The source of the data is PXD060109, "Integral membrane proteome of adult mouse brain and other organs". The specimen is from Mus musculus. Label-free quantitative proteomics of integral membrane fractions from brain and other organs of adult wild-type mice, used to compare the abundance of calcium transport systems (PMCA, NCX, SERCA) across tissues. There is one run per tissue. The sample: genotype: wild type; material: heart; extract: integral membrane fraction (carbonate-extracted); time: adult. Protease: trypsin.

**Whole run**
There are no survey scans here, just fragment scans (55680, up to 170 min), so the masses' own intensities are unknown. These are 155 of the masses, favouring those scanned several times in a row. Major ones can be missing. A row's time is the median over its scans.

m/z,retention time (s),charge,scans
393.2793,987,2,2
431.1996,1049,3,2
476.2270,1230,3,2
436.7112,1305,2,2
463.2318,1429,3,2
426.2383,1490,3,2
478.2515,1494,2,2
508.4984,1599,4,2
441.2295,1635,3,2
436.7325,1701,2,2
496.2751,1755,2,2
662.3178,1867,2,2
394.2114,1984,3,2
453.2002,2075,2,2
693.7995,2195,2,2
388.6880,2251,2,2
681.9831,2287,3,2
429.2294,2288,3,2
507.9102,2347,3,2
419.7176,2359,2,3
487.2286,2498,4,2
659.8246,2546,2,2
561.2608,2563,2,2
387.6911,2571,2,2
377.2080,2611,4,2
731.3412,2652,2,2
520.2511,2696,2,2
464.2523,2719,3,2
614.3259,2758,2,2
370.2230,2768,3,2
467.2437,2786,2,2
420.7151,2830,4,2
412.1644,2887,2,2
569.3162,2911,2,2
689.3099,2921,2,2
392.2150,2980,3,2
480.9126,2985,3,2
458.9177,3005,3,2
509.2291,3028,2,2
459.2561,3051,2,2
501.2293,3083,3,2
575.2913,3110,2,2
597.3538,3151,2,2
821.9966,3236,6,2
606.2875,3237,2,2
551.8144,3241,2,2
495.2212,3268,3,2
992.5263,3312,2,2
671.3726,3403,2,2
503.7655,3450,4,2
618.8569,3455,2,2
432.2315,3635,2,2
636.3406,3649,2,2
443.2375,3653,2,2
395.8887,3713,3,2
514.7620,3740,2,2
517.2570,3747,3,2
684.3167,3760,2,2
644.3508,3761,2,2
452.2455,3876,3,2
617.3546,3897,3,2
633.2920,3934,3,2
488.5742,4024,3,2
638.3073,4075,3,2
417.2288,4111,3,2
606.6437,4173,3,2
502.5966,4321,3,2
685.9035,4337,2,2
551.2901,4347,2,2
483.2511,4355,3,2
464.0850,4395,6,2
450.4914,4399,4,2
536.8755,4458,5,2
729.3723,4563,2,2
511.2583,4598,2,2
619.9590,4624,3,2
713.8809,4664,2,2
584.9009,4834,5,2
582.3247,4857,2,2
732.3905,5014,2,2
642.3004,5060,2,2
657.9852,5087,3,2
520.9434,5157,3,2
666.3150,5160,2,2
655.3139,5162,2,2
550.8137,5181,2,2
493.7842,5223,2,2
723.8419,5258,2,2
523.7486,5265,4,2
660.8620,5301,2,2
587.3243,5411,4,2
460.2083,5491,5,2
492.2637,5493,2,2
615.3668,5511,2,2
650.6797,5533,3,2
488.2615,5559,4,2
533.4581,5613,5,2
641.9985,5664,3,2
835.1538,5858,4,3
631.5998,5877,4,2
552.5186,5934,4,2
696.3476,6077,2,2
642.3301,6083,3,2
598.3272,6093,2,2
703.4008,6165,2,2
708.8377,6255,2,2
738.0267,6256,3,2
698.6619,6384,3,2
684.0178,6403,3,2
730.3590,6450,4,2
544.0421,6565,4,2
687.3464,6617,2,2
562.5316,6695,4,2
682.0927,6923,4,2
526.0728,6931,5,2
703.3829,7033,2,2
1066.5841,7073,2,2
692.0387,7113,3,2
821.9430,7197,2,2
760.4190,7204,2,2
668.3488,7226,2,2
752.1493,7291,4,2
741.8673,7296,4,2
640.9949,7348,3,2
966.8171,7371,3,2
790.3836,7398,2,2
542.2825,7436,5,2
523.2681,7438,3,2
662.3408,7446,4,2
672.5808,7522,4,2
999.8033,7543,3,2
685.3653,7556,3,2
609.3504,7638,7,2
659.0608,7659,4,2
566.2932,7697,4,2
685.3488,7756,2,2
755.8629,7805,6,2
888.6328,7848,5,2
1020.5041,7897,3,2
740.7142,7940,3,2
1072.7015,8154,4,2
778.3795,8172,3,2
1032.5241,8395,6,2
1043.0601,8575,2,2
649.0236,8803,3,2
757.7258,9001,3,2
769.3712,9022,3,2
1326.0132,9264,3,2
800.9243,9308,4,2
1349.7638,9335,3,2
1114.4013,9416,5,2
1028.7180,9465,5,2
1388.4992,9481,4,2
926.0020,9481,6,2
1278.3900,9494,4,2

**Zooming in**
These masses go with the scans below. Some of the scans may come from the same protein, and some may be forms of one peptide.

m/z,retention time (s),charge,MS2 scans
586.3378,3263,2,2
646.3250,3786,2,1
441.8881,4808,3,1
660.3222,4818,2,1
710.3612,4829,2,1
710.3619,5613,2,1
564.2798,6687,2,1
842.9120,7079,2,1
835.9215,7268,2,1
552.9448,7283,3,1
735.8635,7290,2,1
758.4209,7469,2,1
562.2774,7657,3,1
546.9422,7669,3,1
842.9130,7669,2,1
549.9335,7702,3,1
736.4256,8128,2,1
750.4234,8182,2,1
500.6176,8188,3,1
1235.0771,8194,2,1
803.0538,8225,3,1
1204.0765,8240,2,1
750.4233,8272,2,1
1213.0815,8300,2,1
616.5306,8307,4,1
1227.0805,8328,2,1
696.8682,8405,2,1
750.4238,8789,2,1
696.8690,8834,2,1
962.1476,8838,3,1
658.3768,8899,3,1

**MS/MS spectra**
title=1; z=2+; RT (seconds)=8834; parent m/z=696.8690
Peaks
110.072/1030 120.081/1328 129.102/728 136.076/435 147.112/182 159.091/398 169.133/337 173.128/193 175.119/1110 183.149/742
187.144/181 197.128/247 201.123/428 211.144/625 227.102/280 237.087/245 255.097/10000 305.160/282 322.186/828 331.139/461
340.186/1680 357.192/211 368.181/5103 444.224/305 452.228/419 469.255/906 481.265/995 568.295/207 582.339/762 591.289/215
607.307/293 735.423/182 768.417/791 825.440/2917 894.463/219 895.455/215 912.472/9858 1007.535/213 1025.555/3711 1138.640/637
Fragment matches:
175.119,y1+
322.186,y2+
469.255,y3+
582.339,y4+
768.417,y5+
825.440,y6+
912.472,y7+
1025.555,y8+
1138.640,y9+
255.097,b2+
368.181,b3+
481.265,b4+
568.295,b5+
305.160,y2-NH3+
452.228,y3-NH3+
894.463,y7-H2O+
237.087,b2-H2O+
607.307,b6-H2O+
227.102,a2+
340.186,a3+
173.128,int. IS-CO
183.149,int. PL-CO
201.123,int. IS
211.144,int. PL
331.139,int. SGW
357.192,int. GWL
444.224,int. ISGW
120.081,immonium F
159.091,immonium W
Proposed peptide: [+27.9949]-EPLISGWLFFR - 0.90
Protein: Sarcoplasmic/endoplasmic reticulum calcium ATPase 2 (Atp2a2, O55143) (or a close relative)

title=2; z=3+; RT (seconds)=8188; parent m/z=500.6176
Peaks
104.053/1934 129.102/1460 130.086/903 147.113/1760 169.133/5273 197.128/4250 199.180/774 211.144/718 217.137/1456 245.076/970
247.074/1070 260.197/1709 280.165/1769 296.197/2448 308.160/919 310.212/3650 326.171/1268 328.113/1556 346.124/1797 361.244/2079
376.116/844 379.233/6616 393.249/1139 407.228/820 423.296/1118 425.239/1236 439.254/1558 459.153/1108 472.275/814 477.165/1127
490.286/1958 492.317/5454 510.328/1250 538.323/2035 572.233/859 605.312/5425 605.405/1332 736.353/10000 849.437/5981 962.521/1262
Fragment matches:
147.113,y1+
260.197,y2+
361.244,y3+
490.286,y4+
605.312,y5+
736.353,y6+
849.437,y7+
962.521,y8+
439.254,b4+
538.323,b5+
129.102,y1-H2O+
130.086,y1-NH3+
472.275,y4-H2O+
510.328,a5+
169.133,int. PV-CO
197.128,int. PV
211.144,int. LP
245.076,int. DE
247.074,int. MD
310.212,int. LPV
328.113,int. DET-H2O
346.124,int. DET
376.116,int. MDE
423.296,int. LPVI
477.165,int. MDET
104.053,immonium M
Proposed peptide: [+27.9949]-ISLPVILMDETLK - 0.50; or IS[+27.9949]LPVILMDETLK - 0.15; or [+27.9949]-ISPLVILMDETLK - 0.05
Protein: Sarcoplasmic/endoplasmic reticulum calcium ATPase 2 (Atp2a2, O55143), if the peptide is right

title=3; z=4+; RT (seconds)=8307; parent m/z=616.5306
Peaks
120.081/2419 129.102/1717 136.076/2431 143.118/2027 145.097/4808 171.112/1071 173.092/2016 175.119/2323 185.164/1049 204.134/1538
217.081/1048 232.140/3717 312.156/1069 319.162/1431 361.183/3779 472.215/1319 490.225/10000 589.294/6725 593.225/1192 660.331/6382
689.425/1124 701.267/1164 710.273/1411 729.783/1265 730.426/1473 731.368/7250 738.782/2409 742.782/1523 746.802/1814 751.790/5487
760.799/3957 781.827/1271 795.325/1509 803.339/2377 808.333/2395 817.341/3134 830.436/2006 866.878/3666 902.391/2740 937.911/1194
Fragment matches:
175.119,y1+
232.140,y2+
361.183,y3+
490.225,y4+
589.294,y5+
660.331,y6+
731.368,y7+
830.436,y8+
173.092,b2+
472.215,y4-H2O+
145.097,a2+
143.118,int. VA-CO
171.112,int. VA
217.081,int. SE
120.081,immonium F
Proposed peptide: TASEMVLADDNFSTIVAAVEEGR + a calcium ion in place of two protons (+37.947 Da) (site open) - 0.40
Protein: Sarcoplasmic/endoplasmic reticulum calcium ATPase 2 (Atp2a2, O55143) (or a close relative), if the peptide is right

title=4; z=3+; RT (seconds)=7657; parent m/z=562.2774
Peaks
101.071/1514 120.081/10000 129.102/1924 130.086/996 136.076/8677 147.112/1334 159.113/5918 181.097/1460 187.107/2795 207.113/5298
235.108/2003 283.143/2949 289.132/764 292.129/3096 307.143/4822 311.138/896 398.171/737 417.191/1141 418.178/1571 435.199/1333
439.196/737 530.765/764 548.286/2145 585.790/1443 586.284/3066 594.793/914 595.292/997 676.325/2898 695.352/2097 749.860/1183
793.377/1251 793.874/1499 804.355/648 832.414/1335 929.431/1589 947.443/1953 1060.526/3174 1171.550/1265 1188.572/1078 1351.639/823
Fragment matches:
147.112,y1+
307.143,y2+
435.199,y3+
548.286,y4+
695.352,y5+
832.414,y6+
947.443,y7+
1060.526,y8+
530.765,y8++
1188.572,y9+
594.793,y9++
1351.639,y10+
676.325,y10++
749.860,y11++
793.377,y12++
187.107,b2+
129.102,y1-H2O+
130.086,y1-NH3+
289.132,y2-H2O+
417.191,y3-H2O+
418.178,y3-NH3+
929.431,y7-H2O+
1171.550,y9-NH3+
585.790,y9-H2O++
586.284,y9-NH3++
159.113,a2+
207.113,int. SF-CO
235.108,int. SF
283.143,int. FY-CO
292.129,int. YQ
311.138,int. FY
398.171,int. SFY
439.196,int. FYQ
101.071,immonium Q
120.081,immonium F
136.076,immonium Y
595.292,y9++ isotope
793.874,y12++ isotope
Proposed peptide: VSFYQLS[+27.9949]HFLQC[+57.0215]K - 0.90
Protein: Sarcoplasmic/endoplasmic reticulum calcium ATPase 2 (Atp2a2, O55143)

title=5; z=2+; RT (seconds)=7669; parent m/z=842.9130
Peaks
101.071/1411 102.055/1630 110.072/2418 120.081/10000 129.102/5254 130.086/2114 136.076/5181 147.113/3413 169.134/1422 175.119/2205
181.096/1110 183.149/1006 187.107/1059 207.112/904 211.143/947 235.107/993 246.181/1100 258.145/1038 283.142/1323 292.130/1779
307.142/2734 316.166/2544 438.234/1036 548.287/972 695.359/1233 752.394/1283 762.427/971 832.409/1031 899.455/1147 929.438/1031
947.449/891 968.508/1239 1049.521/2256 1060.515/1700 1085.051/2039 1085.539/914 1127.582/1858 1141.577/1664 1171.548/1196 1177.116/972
Same neutral mass as scan 4, at another charge and at about the same time. Recurring here: scan 4's b2+, y1+, y2+, y4+, y5+, y6+, y7+ and y8+.
Fragment matches:
147.113,y1+
307.142,y2+
548.287,y4+
695.359,y5+
832.409,y6+
947.449,y7+
1060.515,y8+
187.107,b2+
129.102,y1-H2O+
130.086,y1-NH3+
929.438,y7-H2O+
1171.548,y9-NH3+
316.166,b3-H2O+
207.112,int. SF-CO
235.107,int. SF
292.130,int. YQ
101.071,immonium Q
110.072,immonium H
120.081,immonium F
136.076,immonium Y
Proposed peptide: VSFYQLS[+27.9949]HFLQC[+57.0215]K - 0.90
Protein: Sarcoplasmic/endoplasmic reticulum calcium ATPase 2 (Atp2a2, O55143)

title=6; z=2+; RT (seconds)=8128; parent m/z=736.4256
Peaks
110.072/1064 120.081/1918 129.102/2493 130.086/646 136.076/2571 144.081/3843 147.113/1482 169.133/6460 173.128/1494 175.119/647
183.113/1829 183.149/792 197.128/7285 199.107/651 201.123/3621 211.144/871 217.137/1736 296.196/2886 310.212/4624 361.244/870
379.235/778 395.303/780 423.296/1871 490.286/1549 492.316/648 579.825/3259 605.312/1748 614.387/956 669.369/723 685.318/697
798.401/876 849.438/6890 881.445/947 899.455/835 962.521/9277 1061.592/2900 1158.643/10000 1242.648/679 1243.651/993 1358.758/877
Fragment matches:
147.113,y1+
361.244,y3+
490.286,y4+
605.312,y5+
849.438,y7+
962.521,y8+
1061.592,y9+
1158.643,y10+
579.825,y10++
1358.758,y12+
201.123,b2+
129.102,y1-H2O+
130.086,y1-NH3+
183.113,b2-H2O+
296.196,b3-H2O+
492.316,b5-H2O+
173.128,a2+
169.133,int. PV-CO
183.149,int. LP-CO
197.128,int. PV
211.144,int. LP
310.212,int. LPV
423.296,int. LPVI
Proposed peptide: ISLPVILMDETLK - 0.99
Protein: Sarcoplasmic/endoplasmic reticulum calcium ATPase 2 (Atp2a2, O55143)

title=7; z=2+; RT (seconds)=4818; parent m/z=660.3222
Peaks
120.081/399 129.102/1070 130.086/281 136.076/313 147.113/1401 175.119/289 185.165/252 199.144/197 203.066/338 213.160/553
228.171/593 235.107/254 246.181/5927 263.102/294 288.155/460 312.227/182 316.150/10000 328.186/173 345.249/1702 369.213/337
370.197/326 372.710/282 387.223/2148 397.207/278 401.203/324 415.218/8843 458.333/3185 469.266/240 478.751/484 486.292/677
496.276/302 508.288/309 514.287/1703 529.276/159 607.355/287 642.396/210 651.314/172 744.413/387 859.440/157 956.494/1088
Fragment matches:
175.119,y1+
508.288,y4+
607.355,y5+
744.413,y6+
372.710,y6++
859.440,y7+
956.494,y8+
478.751,y8++
529.276,y9++
263.102,b2+
235.107,a2+
651.314,precursor-H2O++
120.081,immonium F
136.076,immonium Y
Proposed peptide: S[+27.9949]FTPDHVVYAR - 0.20; or [+27.9949]-SFTPDHVVYAR - 0.15
The fragments leave the site open.
Protein: Caveolae-associated protein 1 (Cavin1, O54724), if the peptide is right

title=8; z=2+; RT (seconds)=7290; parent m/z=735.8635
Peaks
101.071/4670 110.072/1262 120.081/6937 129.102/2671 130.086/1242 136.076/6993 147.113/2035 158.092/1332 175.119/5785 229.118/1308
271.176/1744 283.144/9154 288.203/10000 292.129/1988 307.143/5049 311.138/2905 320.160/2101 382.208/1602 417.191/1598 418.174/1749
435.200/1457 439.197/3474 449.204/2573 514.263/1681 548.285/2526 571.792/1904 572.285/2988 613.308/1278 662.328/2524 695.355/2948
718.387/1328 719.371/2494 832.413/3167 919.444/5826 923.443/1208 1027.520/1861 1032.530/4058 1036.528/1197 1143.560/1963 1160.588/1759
Compared with scan 4, the neutral mass is about 214.10 Da lighter. Shared peaks include scan 4's y1+, y2+, y3+, y4+, y5+ and y6+.
Fragment matches:
147.113,y1+
307.143,y2+
435.200,y3+
548.285,y4+
695.355,y5+
832.413,y6+
919.444,y7+
1032.530,y8+
1160.588,y9+
662.328,y10++
311.138,b2+
439.197,b3+
923.443,b7+
1036.528,b8+
129.102,y1-H2O+
130.086,y1-NH3+
417.191,y3-H2O+
418.174,y3-NH3+
1143.560,y9-NH3+
571.792,y9-H2O++
572.285,y9-NH3++
283.144,a2+
292.129,int. YQ
101.071,immonium Q
110.072,immonium H
120.081,immonium F
136.076,immonium Y
Proposed peptide: FYQLSHFLQC[+57.0215]K - 0.99
Protein: Sarcoplasmic/endoplasmic reticulum calcium ATPase 2 (Atp2a2, O55143)

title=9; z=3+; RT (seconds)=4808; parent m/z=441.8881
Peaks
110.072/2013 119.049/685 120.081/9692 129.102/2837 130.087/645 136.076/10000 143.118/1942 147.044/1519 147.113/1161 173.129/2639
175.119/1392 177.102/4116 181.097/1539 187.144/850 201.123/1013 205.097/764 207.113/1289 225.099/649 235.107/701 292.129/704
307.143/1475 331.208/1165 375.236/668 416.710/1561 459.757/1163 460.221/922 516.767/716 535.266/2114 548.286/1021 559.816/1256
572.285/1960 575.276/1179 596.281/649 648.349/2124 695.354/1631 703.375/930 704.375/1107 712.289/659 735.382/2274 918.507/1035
Against scan 8, this peptide measures about 147.07 Da lighter. The peaks in common include scan 8's y1+, y2+, y4+ and y5+. Shifted by that mass: scan 8's b3+ to 292.129 (b2+ here).
Fragment matches:
147.113,y1+
307.143,y2+
548.286,y4+
695.354,y5+
416.710,y6++
516.767,y8++
292.129,b2+
129.102,y1-H2O+
130.087,y1-NH3+
572.285,y9-NH3++
173.129,int. LS-CO
201.123,int. LS
225.099,int. SH
110.072,immonium H
120.081,immonium F
136.076,immonium Y
Proposed peptide: YQLSHFLQC[+57.0215]K - 0.99
Protein: Sarcoplasmic/endoplasmic reticulum calcium ATPase 2 (Atp2a2, O55143)

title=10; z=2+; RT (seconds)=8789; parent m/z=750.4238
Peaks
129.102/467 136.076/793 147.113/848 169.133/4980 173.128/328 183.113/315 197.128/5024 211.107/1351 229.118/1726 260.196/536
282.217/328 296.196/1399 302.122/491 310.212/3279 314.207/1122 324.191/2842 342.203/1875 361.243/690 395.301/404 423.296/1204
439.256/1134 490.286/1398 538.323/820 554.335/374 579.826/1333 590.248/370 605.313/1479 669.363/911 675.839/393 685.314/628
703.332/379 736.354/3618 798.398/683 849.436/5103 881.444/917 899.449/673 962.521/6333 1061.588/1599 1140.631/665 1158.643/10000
Against scan 6, this peptide measures about 28.00 Da heavier. Recurring here: that scan's y3+, y4+, y5+, y7+, y8+, y9+, y10+ and y10++. Shifted by that mass: that scan's b2+ to 229.118.
Fragment matches:
147.113,y1+
260.196,y2+
361.243,y3+
490.286,y4+
605.313,y5+
736.354,y6+
849.436,y7+
962.521,y8+
1061.588,y9+
1158.643,y10+
579.826,y10++
229.118,b2+
342.203,b3+
439.256,b4+
538.323,b5+
129.102,y1-H2O+
1140.631,y10-H2O+
211.107,b2-H2O+
324.191,b3-H2O+
314.207,a3+
169.133,int. PV-CO
197.128,int. PV
310.212,int. LPV
423.296,int. LPVI
554.335,int. PVILM
669.363,int. PVILMD
Proposed peptide: [+27.9949]-ISLPVILMDETLK - 0.50; or IS[+27.9949]LPVILMDETLK - 0.35
The fragments leave the site open.
Protein: Sarcoplasmic/endoplasmic reticulum calcium ATPase 2 (Atp2a2, O55143)

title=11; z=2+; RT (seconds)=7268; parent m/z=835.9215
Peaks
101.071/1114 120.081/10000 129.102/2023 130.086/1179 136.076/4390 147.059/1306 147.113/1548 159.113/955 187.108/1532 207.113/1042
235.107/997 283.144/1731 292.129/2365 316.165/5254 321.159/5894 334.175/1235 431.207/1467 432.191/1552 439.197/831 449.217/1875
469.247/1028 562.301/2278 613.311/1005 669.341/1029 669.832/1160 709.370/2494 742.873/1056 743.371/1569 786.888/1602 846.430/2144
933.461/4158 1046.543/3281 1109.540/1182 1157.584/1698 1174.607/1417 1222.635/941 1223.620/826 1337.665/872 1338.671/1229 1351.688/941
Compared with scan 4, this peptide measures about 13.98 Da lighter. The peaks in common include that scan's b2+ and y1+. Shifted by that mass, divided by the ion's charge: that scan's y7+ to 933.461, y8+ to 1046.543, y9+ to 1174.607, y10+ to 1337.665, y10++ to 669.341.
Fragment matches:
147.113,y1+
321.159,y2+
449.217,y3+
562.301,y4+
709.370,y5+
846.430,y6+
933.461,y7+
1046.543,y8+
1174.607,y9+
1337.665,y10+
669.341,y10++
742.873,y11++
187.108,b2+
334.175,b3+
1109.540,b9+
1222.635,b10+
129.102,y1-H2O+
130.086,y1-NH3+
431.207,y3-H2O+
432.191,y3-NH3+
1157.584,y9-NH3+
316.165,b3-H2O+
159.113,a2+
207.113,int. SF-CO
235.107,int. SF
292.129,int. YQ
439.197,int. FYQ
101.071,immonium Q
120.081,immonium F
136.076,immonium Y
743.371,y11++ isotope
1338.671,y10+ isotope
Proposed peptide: VSFYQLSHFLQC[+71.0371]K - 0.90
Protein: Sarcoplasmic/endoplasmic reticulum calcium ATPase 2 (Atp2a2, O55143)

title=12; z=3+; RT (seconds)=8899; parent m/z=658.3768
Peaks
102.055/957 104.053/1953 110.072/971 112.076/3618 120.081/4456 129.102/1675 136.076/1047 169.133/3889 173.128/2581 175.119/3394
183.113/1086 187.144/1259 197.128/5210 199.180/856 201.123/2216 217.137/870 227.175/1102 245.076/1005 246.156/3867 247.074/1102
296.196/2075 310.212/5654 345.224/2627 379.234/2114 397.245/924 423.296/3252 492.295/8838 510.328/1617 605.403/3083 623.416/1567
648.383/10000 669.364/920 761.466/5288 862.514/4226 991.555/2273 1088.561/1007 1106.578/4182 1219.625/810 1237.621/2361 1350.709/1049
Compared with scan 6, the neutral mass is about 501.27 Da heavier. Recurring here: scan 6's b2+. Shifted by that mass: scan 6's y1+ to 648.383 (y5+ here), y3+ to 862.514 (y7+ here), y4+ to 991.555 (y8+ here), y5+ to 1106.578 (y9+ here), y7+ to 1350.709 (y11+ here).
Fragment matches:
175.119,y1+
246.156,y2+
345.224,y3+
492.295,y4+
648.383,y5+
761.466,y6+
862.514,y7+
991.555,y8+
1106.578,y9+
1237.621,y10+
1350.709,y11+
201.123,b2+
510.328,b5+
623.416,b6+
183.113,b2-H2O+
296.196,b3-H2O+
605.403,b6-H2O+
173.128,a2+
169.133,int. PV-CO
197.128,int. PV
199.180,int. IL-CO
227.175,int. IL
245.076,int. DE
247.074,int. MD
310.212,int. LPV
397.245,int. SLPV
423.296,int. LPVI
669.364,int. PVILMD
102.055,immonium E
104.053,immonium M
120.081,immonium F
Proposed peptide: ISLPVILMDETLK[+27.9949]FVAR - 0.90
Protein: Sarcoplasmic/endoplasmic reticulum calcium ATPase 2 (Atp2a2, O55143)

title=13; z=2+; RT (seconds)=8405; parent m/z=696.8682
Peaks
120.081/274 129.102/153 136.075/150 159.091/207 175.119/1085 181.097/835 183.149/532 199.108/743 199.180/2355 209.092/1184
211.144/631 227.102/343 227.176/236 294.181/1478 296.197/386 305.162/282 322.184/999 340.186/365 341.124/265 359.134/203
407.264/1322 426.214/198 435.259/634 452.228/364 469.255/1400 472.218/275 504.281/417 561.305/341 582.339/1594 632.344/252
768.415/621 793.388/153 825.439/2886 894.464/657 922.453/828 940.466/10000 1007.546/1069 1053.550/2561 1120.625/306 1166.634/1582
Same precursor as scan 1, but 7 min earlier. A modification may sit on another residue here, which would move the fragments between the two sites. Recurring here: scan 1's y1+, y2+, y3+, y4+, y5+ and y6+.
Fragment matches:
175.119,y1+
322.184,y2+
469.255,y3+
582.339,y4+
768.415,y5+
825.439,y6+
940.466,y7+
1053.550,y8+
1166.634,y9+
632.344,y10++
227.102,b2+
340.186,b3+
305.162,y2-NH3+
452.228,y3-NH3+
922.453,y7-H2O+
209.092,b2-H2O+
435.259,b4-H2O+
793.388,b7-H2O+
199.108,a2+
183.149,int. PL-CO
199.180,int. LI-CO
211.144,int. PL
227.176,int. LI
341.124,int. S[+27.9949]GW-H2O
359.134,int. S[+27.9949]GW
472.218,int. IS[+27.9949]GW
120.081,immonium F
159.091,immonium W
Proposed peptide: EPLIS[+27.9949]GWLFFR - 0.90
Protein: Sarcoplasmic/endoplasmic reticulum calcium ATPase 2 (Atp2a2, O55143) (or a close relative)

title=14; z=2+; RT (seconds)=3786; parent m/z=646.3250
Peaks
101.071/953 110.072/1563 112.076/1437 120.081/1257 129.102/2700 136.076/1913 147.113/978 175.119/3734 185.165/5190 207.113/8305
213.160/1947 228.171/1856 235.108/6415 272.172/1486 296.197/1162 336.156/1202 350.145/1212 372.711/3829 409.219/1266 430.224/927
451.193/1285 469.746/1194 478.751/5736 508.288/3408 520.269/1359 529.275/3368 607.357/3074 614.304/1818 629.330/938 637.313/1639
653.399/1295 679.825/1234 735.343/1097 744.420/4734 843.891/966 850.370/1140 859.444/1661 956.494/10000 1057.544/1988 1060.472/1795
Fragment matches:
175.119,y1+
409.219,y3+
508.288,y4+
607.357,y5+
744.420,y6+
372.711,y6++
859.444,y7+
430.224,y7++
956.494,y8+
478.751,y8++
1057.544,y9+
529.275,y9++
235.108,b2+
336.156,b3+
469.746,y8-H2O++
520.269,y9-H2O++
207.113,a2+
637.313,precursor-H2O++
350.145,int. PDH
451.193,int. TPDH
110.072,immonium H
120.081,immonium F
136.076,immonium Y
Proposed peptide: SFTPDHVVYAR - 0.99
Protein: Caveolae-associated protein 1 (Cavin1, O54724)

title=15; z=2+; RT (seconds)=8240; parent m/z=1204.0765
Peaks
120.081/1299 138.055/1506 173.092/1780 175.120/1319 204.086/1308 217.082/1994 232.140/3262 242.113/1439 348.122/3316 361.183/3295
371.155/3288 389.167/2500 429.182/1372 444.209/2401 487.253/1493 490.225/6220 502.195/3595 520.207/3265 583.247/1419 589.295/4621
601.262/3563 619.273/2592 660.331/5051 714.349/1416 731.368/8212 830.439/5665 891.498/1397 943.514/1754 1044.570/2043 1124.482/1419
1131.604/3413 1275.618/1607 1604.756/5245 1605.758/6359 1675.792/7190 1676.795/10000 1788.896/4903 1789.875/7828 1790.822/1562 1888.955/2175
Fragment matches:
175.120,y1+
232.140,y2+
361.183,y3+
490.225,y4+
589.295,y5+
660.331,y6+
731.368,y7+
830.439,y8+
943.514,y9+
1044.570,y10+
1131.604,y11+
1604.756,y15+
1675.792,y16+
173.092,b2+
389.167,b4+
520.207,b5+
619.273,b6+
1676.795,b16+
242.113,b3-H2O+
371.155,b4-H2O+
502.195,b5-H2O+
601.262,b6-H2O+
714.349,b7-H2O+
217.082,int. SE
348.122,int. SEM
120.081,immonium F
1605.758,y15+ isotope
Proposed peptide: TASEMVLADD[-18.0106]NFSTIVAAVEEGR - 0.45; or TASEMVLAD[-18.0106]DNFSTIVAAVEEGR - 0.45
The fragments leave the site open.
Protein: Sarcoplasmic/endoplasmic reticulum calcium ATPase 2 (Atp2a2, O55143) (or a close relative)

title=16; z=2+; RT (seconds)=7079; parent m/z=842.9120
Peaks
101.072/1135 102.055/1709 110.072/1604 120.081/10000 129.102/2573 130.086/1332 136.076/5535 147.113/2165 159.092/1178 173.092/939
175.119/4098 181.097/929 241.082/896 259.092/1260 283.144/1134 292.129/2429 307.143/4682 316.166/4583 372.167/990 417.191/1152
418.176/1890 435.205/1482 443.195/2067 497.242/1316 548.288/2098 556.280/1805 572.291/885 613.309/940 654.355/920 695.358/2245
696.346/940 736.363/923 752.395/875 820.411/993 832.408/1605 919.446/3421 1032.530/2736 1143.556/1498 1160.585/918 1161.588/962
Same neutral mass as scan 4, in a different charge state, but 10 min earlier. A modification may sit on another residue here, which would move the fragments between the two sites. Shared peaks include that scan's y1+, y2+, y3+, y4+, y5+ and y6+.
Fragment matches:
147.113,y1+
307.143,y2+
435.205,y3+
548.288,y4+
695.358,y5+
832.408,y6+
919.446,y7+
1032.530,y8+
1160.585,y9+
129.102,y1-H2O+
130.086,y1-NH3+
417.191,y3-H2O+
418.176,y3-NH3+
1143.556,y9-NH3+
572.291,y9-NH3++
292.129,int. YQ
372.167,int. SHF
101.072,immonium Q
110.072,immonium H
120.081,immonium F
136.076,immonium Y
1161.588,y9+ isotope
Proposed peptide: [+27.9949]-VSFYQLSHFLQC[+57.0215]K - 0.55; or VS[+27.9949]FYQLSHFLQC[+57.0215]K - 0.15
The fragments leave the site open.
Protein: Sarcoplasmic/endoplasmic reticulum calcium ATPase 2 (Atp2a2, O55143), if the peptide is right

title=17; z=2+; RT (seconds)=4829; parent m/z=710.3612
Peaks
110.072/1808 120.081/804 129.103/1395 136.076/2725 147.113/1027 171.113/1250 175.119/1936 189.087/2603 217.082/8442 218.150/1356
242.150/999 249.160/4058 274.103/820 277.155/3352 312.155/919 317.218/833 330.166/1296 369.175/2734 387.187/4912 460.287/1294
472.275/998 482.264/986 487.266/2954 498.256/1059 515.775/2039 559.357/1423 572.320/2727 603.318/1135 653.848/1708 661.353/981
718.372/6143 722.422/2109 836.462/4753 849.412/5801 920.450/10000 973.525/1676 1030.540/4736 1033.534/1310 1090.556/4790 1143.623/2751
Fragment matches:
147.113,y1+
218.150,y2+
317.218,y3+
661.353,y7+
718.372,y8+
849.412,y9+
920.450,y10+
1033.534,y11+
1090.556,y12+
217.082,b2+
330.166,b3+
387.187,b4+
129.103,y1-H2O+
472.275,y5-NH3+
312.155,b3-H2O+
369.175,b4-H2O+
482.264,b5-H2O+
189.087,a2+
171.113,int. IG
242.150,int. GIA
274.103,int. S[+27.9949]GT
Proposed peptide: SEIGIAMGS[+27.9949]GTAVAK - 0.60; or SEIGIAMGSGT[+27.9949]AVAK - 0.25
The fragments leave the site open.
Protein: Sarcoplasmic/endoplasmic reticulum calcium ATPase 2 (Atp2a2, O55143)

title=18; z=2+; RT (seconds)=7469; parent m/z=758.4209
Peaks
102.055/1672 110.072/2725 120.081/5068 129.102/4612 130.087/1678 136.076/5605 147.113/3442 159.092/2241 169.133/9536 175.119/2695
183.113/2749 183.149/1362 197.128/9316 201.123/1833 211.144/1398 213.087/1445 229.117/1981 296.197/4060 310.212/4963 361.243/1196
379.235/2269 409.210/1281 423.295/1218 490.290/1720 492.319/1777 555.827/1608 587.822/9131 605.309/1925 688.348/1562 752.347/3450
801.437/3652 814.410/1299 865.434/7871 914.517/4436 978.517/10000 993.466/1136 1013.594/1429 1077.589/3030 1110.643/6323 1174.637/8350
Fragment matches:
147.113,y1+
361.243,y3+
490.290,y4+
605.309,y5+
752.347,y6+
865.434,y7+
978.517,y8+
1077.589,y9+
1174.637,y10+
587.822,y10++
229.117,b2+
129.102,y1-H2O+
130.087,y1-NH3+
688.348,y6-CH4SO+
801.437,y7-CH4SO+
914.517,y8-CH4SO+
1110.643,y10-CH4SO+
555.827,y10-CH4SO++
201.123,a2+
310.212,int. LPV
423.295,int. LPVI
102.055,immonium E
Proposed peptide: IS[+27.9949]LPVILM[+15.9949]DETLK - 0.50; or [+27.9949]-ISLPVILM[+15.9949]DETLK - 0.25
The fragments leave the site open.
Protein: Sarcoplasmic/endoplasmic reticulum calcium ATPase 2 (Atp2a2, O55143), if the peptide is right

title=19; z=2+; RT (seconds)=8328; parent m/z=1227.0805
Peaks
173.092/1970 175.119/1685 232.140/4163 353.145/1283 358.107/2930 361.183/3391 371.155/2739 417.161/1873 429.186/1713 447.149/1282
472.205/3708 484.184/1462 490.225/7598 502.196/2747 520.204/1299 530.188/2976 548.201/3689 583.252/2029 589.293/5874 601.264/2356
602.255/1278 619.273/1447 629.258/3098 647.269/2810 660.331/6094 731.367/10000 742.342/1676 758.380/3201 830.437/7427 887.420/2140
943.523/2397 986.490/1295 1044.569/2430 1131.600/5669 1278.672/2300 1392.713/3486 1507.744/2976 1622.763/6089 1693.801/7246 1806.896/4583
Fragment matches:
175.119,y1+
232.140,y2+
361.183,y3+
490.225,y4+
589.293,y5+
660.331,y6+
731.367,y7+
830.437,y8+
943.523,y9+
1044.569,y10+
1131.600,y11+
1278.672,y12+
1392.713,y13+
1507.744,y14+
1622.763,y15+
1693.801,y16+
1806.896,y17+
173.092,b2+
417.161,b4+
548.201,b5+
647.269,b6+
530.188,b5-H2O+
629.258,b6-H2O+
742.342,b7-H2O+
520.204,a5+
619.273,a6+
Proposed peptide: TAS[+27.9949]EMVLADDNFSTIVAAVEEGR - 0.75; or T[+27.9949]ASEMVLADDNFSTIVAAVEEGR - 0.05
The fragments leave the site open.
Protein: Sarcoplasmic/endoplasmic reticulum calcium ATPase 2 (Atp2a2, O55143) (or a close relative)

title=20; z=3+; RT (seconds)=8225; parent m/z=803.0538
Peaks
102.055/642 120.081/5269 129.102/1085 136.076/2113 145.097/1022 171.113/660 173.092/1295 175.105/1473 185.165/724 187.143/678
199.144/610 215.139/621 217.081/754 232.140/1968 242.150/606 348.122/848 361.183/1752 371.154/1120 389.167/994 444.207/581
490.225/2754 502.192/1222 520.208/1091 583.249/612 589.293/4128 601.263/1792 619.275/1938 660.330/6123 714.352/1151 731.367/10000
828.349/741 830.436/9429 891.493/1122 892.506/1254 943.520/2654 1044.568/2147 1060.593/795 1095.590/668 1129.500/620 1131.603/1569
Fragment matches: none
Proposed peptide: no confident match

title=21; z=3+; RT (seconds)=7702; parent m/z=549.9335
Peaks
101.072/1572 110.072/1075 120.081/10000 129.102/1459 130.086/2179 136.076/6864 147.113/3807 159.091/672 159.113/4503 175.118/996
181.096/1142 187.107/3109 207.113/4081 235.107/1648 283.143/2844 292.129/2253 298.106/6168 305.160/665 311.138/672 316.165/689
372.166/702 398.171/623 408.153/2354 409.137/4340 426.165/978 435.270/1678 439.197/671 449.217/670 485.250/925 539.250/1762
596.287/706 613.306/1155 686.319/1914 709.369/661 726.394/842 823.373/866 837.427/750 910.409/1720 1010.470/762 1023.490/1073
Against scan 11, this peptide measures about 23.05 Da lighter. Recurring here: that scan's b2+ and y1+. Moved by the same mass: scan 11's y2+ to 298.106, y3+ to 426.165, y4+ to 539.250, y5+ to 686.319, y6+ to 823.373.
Fragment matches:
147.113,y1+
298.106,y2+
426.165,y3+
539.250,y4+
686.319,y5+
823.373,y6+
910.409,y7+
1023.490,y8+
187.107,b2+
129.102,y1-H2O+
130.086,y1-NH3+
408.153,y3-H2O+
409.137,y3-NH3+
316.165,b3-H2O+
159.113,a2+
207.113,int. SF-CO
235.107,int. SF
283.143,int. FY-CO
292.129,int. YQ
311.138,int. FY
372.166,int. SHF
398.171,int. SFY
439.197,int. FYQ
485.250,int. LSHF
101.072,immonium Q
110.072,immonium H
120.081,immonium F
136.076,immonium Y
Proposed peptide: VSFYQLSHFLQC[+47.9847]K - 0.90
Protein: Sarcoplasmic/endoplasmic reticulum calcium ATPase 2 (Atp2a2, O55143)

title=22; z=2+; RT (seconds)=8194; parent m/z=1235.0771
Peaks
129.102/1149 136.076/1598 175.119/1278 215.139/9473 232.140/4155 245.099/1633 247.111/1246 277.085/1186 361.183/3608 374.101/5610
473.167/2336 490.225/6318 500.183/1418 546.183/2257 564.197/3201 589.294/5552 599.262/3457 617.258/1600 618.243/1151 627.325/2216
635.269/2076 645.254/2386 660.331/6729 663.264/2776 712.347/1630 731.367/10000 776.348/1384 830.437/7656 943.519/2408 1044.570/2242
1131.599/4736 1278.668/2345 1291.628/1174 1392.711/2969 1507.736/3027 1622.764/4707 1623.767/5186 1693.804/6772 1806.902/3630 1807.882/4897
Fragment matches:
175.119,y1+
232.140,y2+
361.183,y3+
490.225,y4+
589.294,y5+
660.331,y6+
731.367,y7+
830.437,y8+
943.519,y9+
1044.570,y10+
1131.599,y11+
1278.668,y12+
1392.711,y13+
1507.736,y14+
1622.764,y15+
1693.804,y16+
564.197,b5+
663.264,b6+
776.348,b7+
546.183,b5-H2O+
599.262,b6-CH4SO+
645.254,b6-H2O+
712.347,b7-CH4SO+
635.269,a6+
215.139,int. TI
247.111,int. M[+15.9949]V
277.085,int. EM[+15.9949]
1623.767,y15+ isotope
Proposed peptide: TAS[+27.9949]EM[+15.9949]VLADDNFSTIVAAVEEGR - 0.55; or T[+27.9949]ASEM[+15.9949]VLADDNFSTIVAAVEEGR - 0.30
The fragments leave the site open.
Protein: Sarcoplasmic/endoplasmic reticulum calcium ATPase 2 (Atp2a2, O55143) (or a close relative)

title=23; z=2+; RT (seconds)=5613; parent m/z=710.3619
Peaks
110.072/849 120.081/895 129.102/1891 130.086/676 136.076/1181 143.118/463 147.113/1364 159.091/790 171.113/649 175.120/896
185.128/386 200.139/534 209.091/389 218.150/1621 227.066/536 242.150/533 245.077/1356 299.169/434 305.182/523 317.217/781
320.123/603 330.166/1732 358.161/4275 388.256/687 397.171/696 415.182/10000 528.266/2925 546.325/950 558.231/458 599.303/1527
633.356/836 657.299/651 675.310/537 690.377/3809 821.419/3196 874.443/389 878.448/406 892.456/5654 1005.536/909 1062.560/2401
Fragment matches:
147.113,y1+
218.150,y2+
317.217,y3+
388.256,y4+
546.325,y6+
633.356,y7+
690.377,y8+
821.419,y9+
892.456,y10+
1005.536,y11+
1062.560,y12+
245.077,b2+
358.161,b3+
415.182,b4+
528.266,b5+
599.303,b6+
129.102,y1-H2O+
130.086,y1-NH3+
200.139,y2-H2O+
874.443,y10-H2O+
227.066,b2-H2O+
397.171,b4-H2O+
330.166,a3+
143.118,int. IG-CO
171.113,int. IG
185.128,int. IA
242.150,int. GIA
Proposed peptide: [+27.9949]-SEIGIAMGSGTAVAK - 0.85; or S[+27.9949]EIGIAMGSGTAVAK - 0.05
The fragments leave the site open.
Protein: Sarcoplasmic/endoplasmic reticulum calcium ATPase 2 (Atp2a2, O55143)

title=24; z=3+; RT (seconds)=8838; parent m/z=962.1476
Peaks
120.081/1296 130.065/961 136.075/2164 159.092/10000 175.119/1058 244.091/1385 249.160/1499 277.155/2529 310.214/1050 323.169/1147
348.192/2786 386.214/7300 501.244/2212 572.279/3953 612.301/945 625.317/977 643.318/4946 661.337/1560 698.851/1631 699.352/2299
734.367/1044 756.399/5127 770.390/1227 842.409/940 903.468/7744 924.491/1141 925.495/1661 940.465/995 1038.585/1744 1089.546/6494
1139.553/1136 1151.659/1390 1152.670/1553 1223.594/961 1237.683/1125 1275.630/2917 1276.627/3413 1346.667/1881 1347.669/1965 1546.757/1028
Fragment matches:
175.119,y1+
386.214,y4+
501.244,y5+
572.279,y6+
643.318,y7+
756.399,y8+
903.468,y9+
1089.546,y10+
1275.630,y11+
1346.667,y12+
277.155,b2+
348.192,b3+
940.465,b8+
1139.553,b11+
249.160,a2+
244.091,int. ADG
120.081,immonium F
136.075,immonium Y
159.092,immonium W
1276.627,y11+ isotope
1347.669,y12+ isotope
Proposed peptide: YLAIGC[+57.0215]YVGAATVGAAAWWFIAADGGPR - 0.99
Protein: Sarcoplasmic/endoplasmic reticulum calcium ATPase 2 (Atp2a2, O55143)

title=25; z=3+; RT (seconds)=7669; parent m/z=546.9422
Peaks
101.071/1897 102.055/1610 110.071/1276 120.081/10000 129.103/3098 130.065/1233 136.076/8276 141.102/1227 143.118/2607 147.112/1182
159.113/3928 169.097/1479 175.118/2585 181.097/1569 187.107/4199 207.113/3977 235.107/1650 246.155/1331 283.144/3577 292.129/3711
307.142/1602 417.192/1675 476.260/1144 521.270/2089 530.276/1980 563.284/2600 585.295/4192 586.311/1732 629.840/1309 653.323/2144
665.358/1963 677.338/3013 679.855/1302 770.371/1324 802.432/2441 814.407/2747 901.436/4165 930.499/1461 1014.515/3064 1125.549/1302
Fragment matches: none
Proposed peptide: none found

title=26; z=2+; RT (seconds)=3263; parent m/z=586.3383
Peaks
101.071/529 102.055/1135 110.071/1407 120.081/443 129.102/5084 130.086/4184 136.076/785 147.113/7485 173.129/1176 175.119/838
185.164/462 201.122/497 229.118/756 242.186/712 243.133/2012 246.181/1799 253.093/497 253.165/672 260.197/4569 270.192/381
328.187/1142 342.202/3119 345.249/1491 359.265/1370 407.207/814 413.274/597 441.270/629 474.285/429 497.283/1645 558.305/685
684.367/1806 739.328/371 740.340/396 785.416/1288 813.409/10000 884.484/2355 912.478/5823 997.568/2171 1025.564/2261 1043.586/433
Fragment matches:
147.113,y1+
260.197,y2+
359.265,y3+
270.192,b2+
684.367,b6+
813.409,b7+
407.207,b7++
912.478,b8+
1025.564,b9+
129.102,y1-H2O+
130.086,y1-NH3+
242.186,y2-H2O+
253.165,b2-NH3+
785.416,a7+
884.484,a8+
997.568,a9+
201.122,int. EV-CO
229.118,int. EV
328.187,int. VEV
342.202,int. EVL
441.270,int. VEVL
102.055,immonium E
Proposed peptide: IREGEVEVLK - 0.99
Protein: Caveolae-associated protein 1 (Cavin1, O54724)

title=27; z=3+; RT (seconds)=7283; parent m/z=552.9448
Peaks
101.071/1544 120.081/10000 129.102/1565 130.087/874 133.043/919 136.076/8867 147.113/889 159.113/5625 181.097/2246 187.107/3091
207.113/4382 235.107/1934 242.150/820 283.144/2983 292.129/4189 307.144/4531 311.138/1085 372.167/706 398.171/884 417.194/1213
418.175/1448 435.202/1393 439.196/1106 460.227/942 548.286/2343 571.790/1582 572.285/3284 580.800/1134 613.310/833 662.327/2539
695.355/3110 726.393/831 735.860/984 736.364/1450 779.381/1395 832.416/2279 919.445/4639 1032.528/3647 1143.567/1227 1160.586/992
Relative to scan 21, the neutral mass is about 9.03 Da heavier. The peaks in common include that scan's b2+ and y1+. Shifted by that mass: scan 21's y2+ to 307.144, y3+ to 435.202, y4+ to 548.286, y5+ to 695.355, y6+ to 832.416.
Fragment matches:
147.113,y1+
307.144,y2+
435.202,y3+
548.286,y4+
695.355,y5+
832.416,y6+
919.445,y7+
460.227,y7++
1032.528,y8+
1160.586,y9+
580.800,y9++
662.327,y10++
735.860,y11++
779.381,y12++
187.107,b2+
129.102,y1-H2O+
130.087,y1-NH3+
417.194,y3-H2O+
418.175,y3-NH3+
1143.567,y9-NH3+
571.790,y9-H2O++
572.285,y9-NH3++
159.113,a2+
207.113,int. SF-CO
235.107,int. SF
242.150,int. QL
283.144,int. FY-CO
292.129,int. YQ
311.138,int. FY
372.167,int. SHF
398.171,int. SFY
439.196,int. FYQ
101.071,immonium Q
120.081,immonium F
133.043,immonium C(cam)
136.076,immonium Y
736.364,y11++ isotope
Proposed peptide: VSFYQLSHFLQC[+57.0215]K - 0.99
Protein: Sarcoplasmic/endoplasmic reticulum calcium ATPase 2 (Atp2a2, O55143)

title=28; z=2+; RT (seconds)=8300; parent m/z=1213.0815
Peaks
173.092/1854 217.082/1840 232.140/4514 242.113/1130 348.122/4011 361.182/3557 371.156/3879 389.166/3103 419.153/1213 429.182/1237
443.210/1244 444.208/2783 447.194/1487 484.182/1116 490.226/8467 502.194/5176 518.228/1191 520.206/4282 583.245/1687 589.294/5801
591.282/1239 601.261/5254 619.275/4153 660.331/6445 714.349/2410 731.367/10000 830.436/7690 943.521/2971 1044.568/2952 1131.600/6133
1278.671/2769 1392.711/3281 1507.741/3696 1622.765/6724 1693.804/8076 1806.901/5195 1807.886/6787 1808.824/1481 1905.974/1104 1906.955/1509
Fragment matches:
232.140,y2+
361.182,y3+
490.226,y4+
589.294,y5+
660.331,y6+
731.367,y7+
830.436,y8+
943.521,y9+
1044.568,y10+
1131.600,y11+
1278.671,y12+
1392.711,y13+
1507.741,y14+
1622.765,y15+
1693.804,y16+
1806.901,y17+
173.092,b2+
389.166,b4+
520.206,b5+
619.275,b6+
242.113,b3-H2O+
371.156,b4-H2O+
502.194,b5-H2O+
601.261,b6-H2O+
714.349,b7-H2O+
591.282,a6+
217.082,int. SE
348.122,int. SEM
447.194,int. SEMV
Proposed peptide: TASEMVLADDNFSTIVAAVEEGR - 0.99
Protein: Sarcoplasmic/endoplasmic reticulum calcium ATPase 2 (Atp2a2, O55143) (or a close relative)

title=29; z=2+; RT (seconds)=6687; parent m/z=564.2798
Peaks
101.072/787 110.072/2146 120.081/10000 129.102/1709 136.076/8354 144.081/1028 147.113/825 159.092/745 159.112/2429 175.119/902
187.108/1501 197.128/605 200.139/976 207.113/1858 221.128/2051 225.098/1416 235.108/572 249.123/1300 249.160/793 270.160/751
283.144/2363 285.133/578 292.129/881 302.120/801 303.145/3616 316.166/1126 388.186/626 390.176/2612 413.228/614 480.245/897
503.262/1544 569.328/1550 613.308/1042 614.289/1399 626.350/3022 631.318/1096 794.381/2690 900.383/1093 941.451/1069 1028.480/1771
Compared with scan 27, this peptide measures about 529.27 Da lighter. The peaks in common include scan 27's b2+. Shifted by that mass, divided by the ion's charge: scan 27's y6+ to 303.145 (y2+ here), y7+ to 390.176 (y3+ here), y8+ to 503.262 (y4+ here), y9+ to 631.318 (y5+ here), y9++ to 316.166 (y5++ here).
Fragment matches:
303.145,y2+
390.176,y3+
503.262,y4+
631.318,y5+
316.166,y5++
794.381,y6+
941.451,y7+
1028.480,y8+
187.108,b2+
285.133,y2-H2O+
613.308,y5-H2O+
614.289,y5-NH3+
159.112,a2+
207.113,int. SF-CO
225.098,int. SH
235.108,int. SF
292.129,int. YQ
101.072,immonium Q
110.072,immonium H
120.081,immonium F
136.076,immonium Y
Proposed peptide: VSFYQLSHF - 0.99
Protein: Sarcoplasmic/endoplasmic reticulum calcium ATPase 2 (Atp2a2, O55143)

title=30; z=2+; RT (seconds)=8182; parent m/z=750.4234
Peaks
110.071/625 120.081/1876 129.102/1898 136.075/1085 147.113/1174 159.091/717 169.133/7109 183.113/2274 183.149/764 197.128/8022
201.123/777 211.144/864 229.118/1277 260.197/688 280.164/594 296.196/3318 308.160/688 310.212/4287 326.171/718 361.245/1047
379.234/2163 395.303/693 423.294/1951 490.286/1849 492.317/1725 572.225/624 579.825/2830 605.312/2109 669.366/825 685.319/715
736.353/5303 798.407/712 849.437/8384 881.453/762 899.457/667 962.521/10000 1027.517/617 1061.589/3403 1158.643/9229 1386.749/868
Against scan 6, this peptide measures about 28.00 Da heavier. Shared peaks include scan 6's y3+, y4+, y5+, y7+, y8+, y9+, y10+ and y10++. Moved by the same mass: that scan's b2+ to 229.118, y12+ to 1386.749.
Fragment matches:
147.113,y1+
260.197,y2+
361.245,y3+
490.286,y4+
605.312,y5+
736.353,y6+
849.437,y7+
962.521,y8+
1061.589,y9+
1158.643,y10+
579.825,y10++
1386.749,y12+
229.118,b2+
129.102,y1-H2O+
201.123,a2+
169.133,int. PV-CO
183.149,int. LP-CO
197.128,int. PV
211.144,int. LP
308.160,int. S[+27.9949]LP-H2O
310.212,int. LPV
326.171,int. S[+27.9949]LP
423.294,int. LPVI
669.366,int. PVILMD
Proposed peptide: IS[+27.9949]LPVILMDETLK - 0.70; or [+27.9949]-ISLPVILMDETLK - 0.05
The fragments leave the site open.
Protein: Sarcoplasmic/endoplasmic reticulum calcium ATPase 2 (Atp2a2, O55143), if the peptide is right

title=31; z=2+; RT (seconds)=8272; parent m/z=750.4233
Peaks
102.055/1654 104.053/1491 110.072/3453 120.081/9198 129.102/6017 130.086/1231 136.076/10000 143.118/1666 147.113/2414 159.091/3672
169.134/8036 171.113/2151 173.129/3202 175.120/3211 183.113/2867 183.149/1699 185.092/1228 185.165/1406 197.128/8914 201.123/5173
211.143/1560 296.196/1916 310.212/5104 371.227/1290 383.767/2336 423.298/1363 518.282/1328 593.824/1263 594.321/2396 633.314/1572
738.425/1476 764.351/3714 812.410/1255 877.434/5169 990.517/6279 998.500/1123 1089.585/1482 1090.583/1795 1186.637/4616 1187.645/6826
Compared with scan 6, the neutral mass is about 28.00 Da heavier. Recurring here: that scan's b2+ and y1+. Moved by the same mass: that scan's y4+ to 518.282, y5+ to 633.314, y7+ to 877.434, y8+ to 990.517, y9+ to 1089.585.
Fragment matches:
147.113,y1+
518.282,y4+
633.314,y5+
764.351,y6+
877.434,y7+
990.517,y8+
1089.585,y9+
1186.637,y10+
593.824,y10++
201.123,b2+
129.102,y1-H2O+
130.086,y1-NH3+
371.227,y3-H2O+
183.113,b2-H2O+
296.196,b3-H2O+
173.129,a2+
310.212,int. LPV
423.298,int. LPVI
102.055,immonium E
104.053,immonium M
1090.583,y9+ isotope
Proposed peptide: ISLPVILMDET[+27.9949]LK - 0.85
Protein: Sarcoplasmic/endoplasmic reticulum calcium ATPase 2 (Atp2a2, O55143)

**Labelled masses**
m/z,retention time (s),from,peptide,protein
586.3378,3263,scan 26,IREGEVEVLK,Cavin1
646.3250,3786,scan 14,SFTPDHVVYAR,Cavin1
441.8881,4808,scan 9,YQLSHFLQC[+57.0215]K,Atp2a2
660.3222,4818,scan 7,S[+27.9949]FTPDHVVYAR (only a guess),"Cavin1, if the peptide is right"
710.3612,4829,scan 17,SEIGIAMGS[+27.9949]GTAVAK (site uncertain),Atp2a2
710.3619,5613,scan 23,[+27.9949]-SEIGIAMGSGTAVAK (site uncertain),Atp2a2
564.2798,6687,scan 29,VSFYQLSHF,Atp2a2
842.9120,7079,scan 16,[+27.9949]-VSFYQLSHFLQC[+57.0215]K (uncertain),"Atp2a2, if the peptide is right"
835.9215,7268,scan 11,VSFYQLSHFLQC[+71.0371]K,Atp2a2
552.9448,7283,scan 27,VSFYQLSHFLQC[+57.0215]K,Atp2a2
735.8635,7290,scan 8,FYQLSHFLQC[+57.0215]K,Atp2a2
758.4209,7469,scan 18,IS[+27.9949]LPVILM[+15.9949]DETLK (only a guess),"Atp2a2, if the peptide is right"
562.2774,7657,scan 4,VSFYQLS[+27.9949]HFLQC[+57.0215]K,Atp2a2
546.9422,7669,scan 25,not assigned,-
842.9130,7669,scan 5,VSFYQLS[+27.9949]HFLQC[+57.0215]K,Atp2a2
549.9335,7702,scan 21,VSFYQLSHFLQC[+47.9847]K,Atp2a2
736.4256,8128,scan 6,ISLPVILMDETLK,Atp2a2
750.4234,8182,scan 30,IS[+27.9949]LPVILMDETLK (uncertain),"Atp2a2, if the peptide is right"
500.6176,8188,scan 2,[+27.9949]-ISLPVILMDETLK (uncertain),"Atp2a2, if the peptide is right"
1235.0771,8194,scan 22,TAS[+27.9949]EM[+15.9949]VLADDNFSTIVAAVEEGR (site uncertain),Atp2a2 (or a close relative)
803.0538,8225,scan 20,not assigned,-
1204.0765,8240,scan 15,TASEMVLADD[-18.0106]NFSTIVAAVEEGR (site uncertain),Atp2a2 (or a close relative)
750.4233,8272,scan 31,ISLPVILMDET[+27.9949]LK,Atp2a2
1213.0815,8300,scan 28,TASEMVLADDNFSTIVAAVEEGR,Atp2a2 (or a close relative)
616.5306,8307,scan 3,TASEMVLADDNFSTIVAAVEEGR with a calcium ion in place of two protons (+37.947 Da) (unlocalised) (only a guess),"Atp2a2 (or a close relative), if the peptide is right"
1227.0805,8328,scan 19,TAS[+27.9949]EMVLADDNFSTIVAAVEEGR (site uncertain),Atp2a2 (or a close relative)
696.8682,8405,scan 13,EPLIS[+27.9949]GWLFFR,Atp2a2 (or a close relative)
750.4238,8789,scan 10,[+27.9949]-ISLPVILMDETLK (site uncertain),Atp2a2
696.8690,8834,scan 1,[+27.9949]-EPLISGWLFFR,Atp2a2 (or a close relative)
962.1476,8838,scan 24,YLAIGC[+57.0215]YVGAATVGAAAWWFIAADGGPR,Atp2a2
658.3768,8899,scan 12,ISLPVILMDETLK[+27.9949]FVAR,Atp2a2

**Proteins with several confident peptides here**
- Scans 1, 4, 5, 6, 8, 9, 10, 11, 12, 13, 15, 17, 19, 21, 22, 23, 24, 27, 28, 29 and 31: 10 peptides of Sarcoplasmic/endoplasmic reticulum calcium ATPase 2 (Atp2a2, O55143). These scans cover residues 713-750, 825-876 and 972-988 of its 1044 residues. 2 of the peptides could also come from a close relative. Scans 2, 3, 16, 18 and 30 may belong here too.
- Scans 14 and 26: 2 peptides of Caveolae-associated protein 1 (Cavin1, O54724). These scans cover residues 302-312 and 330-339 of its 392 residues. Scan 7 may belong here too.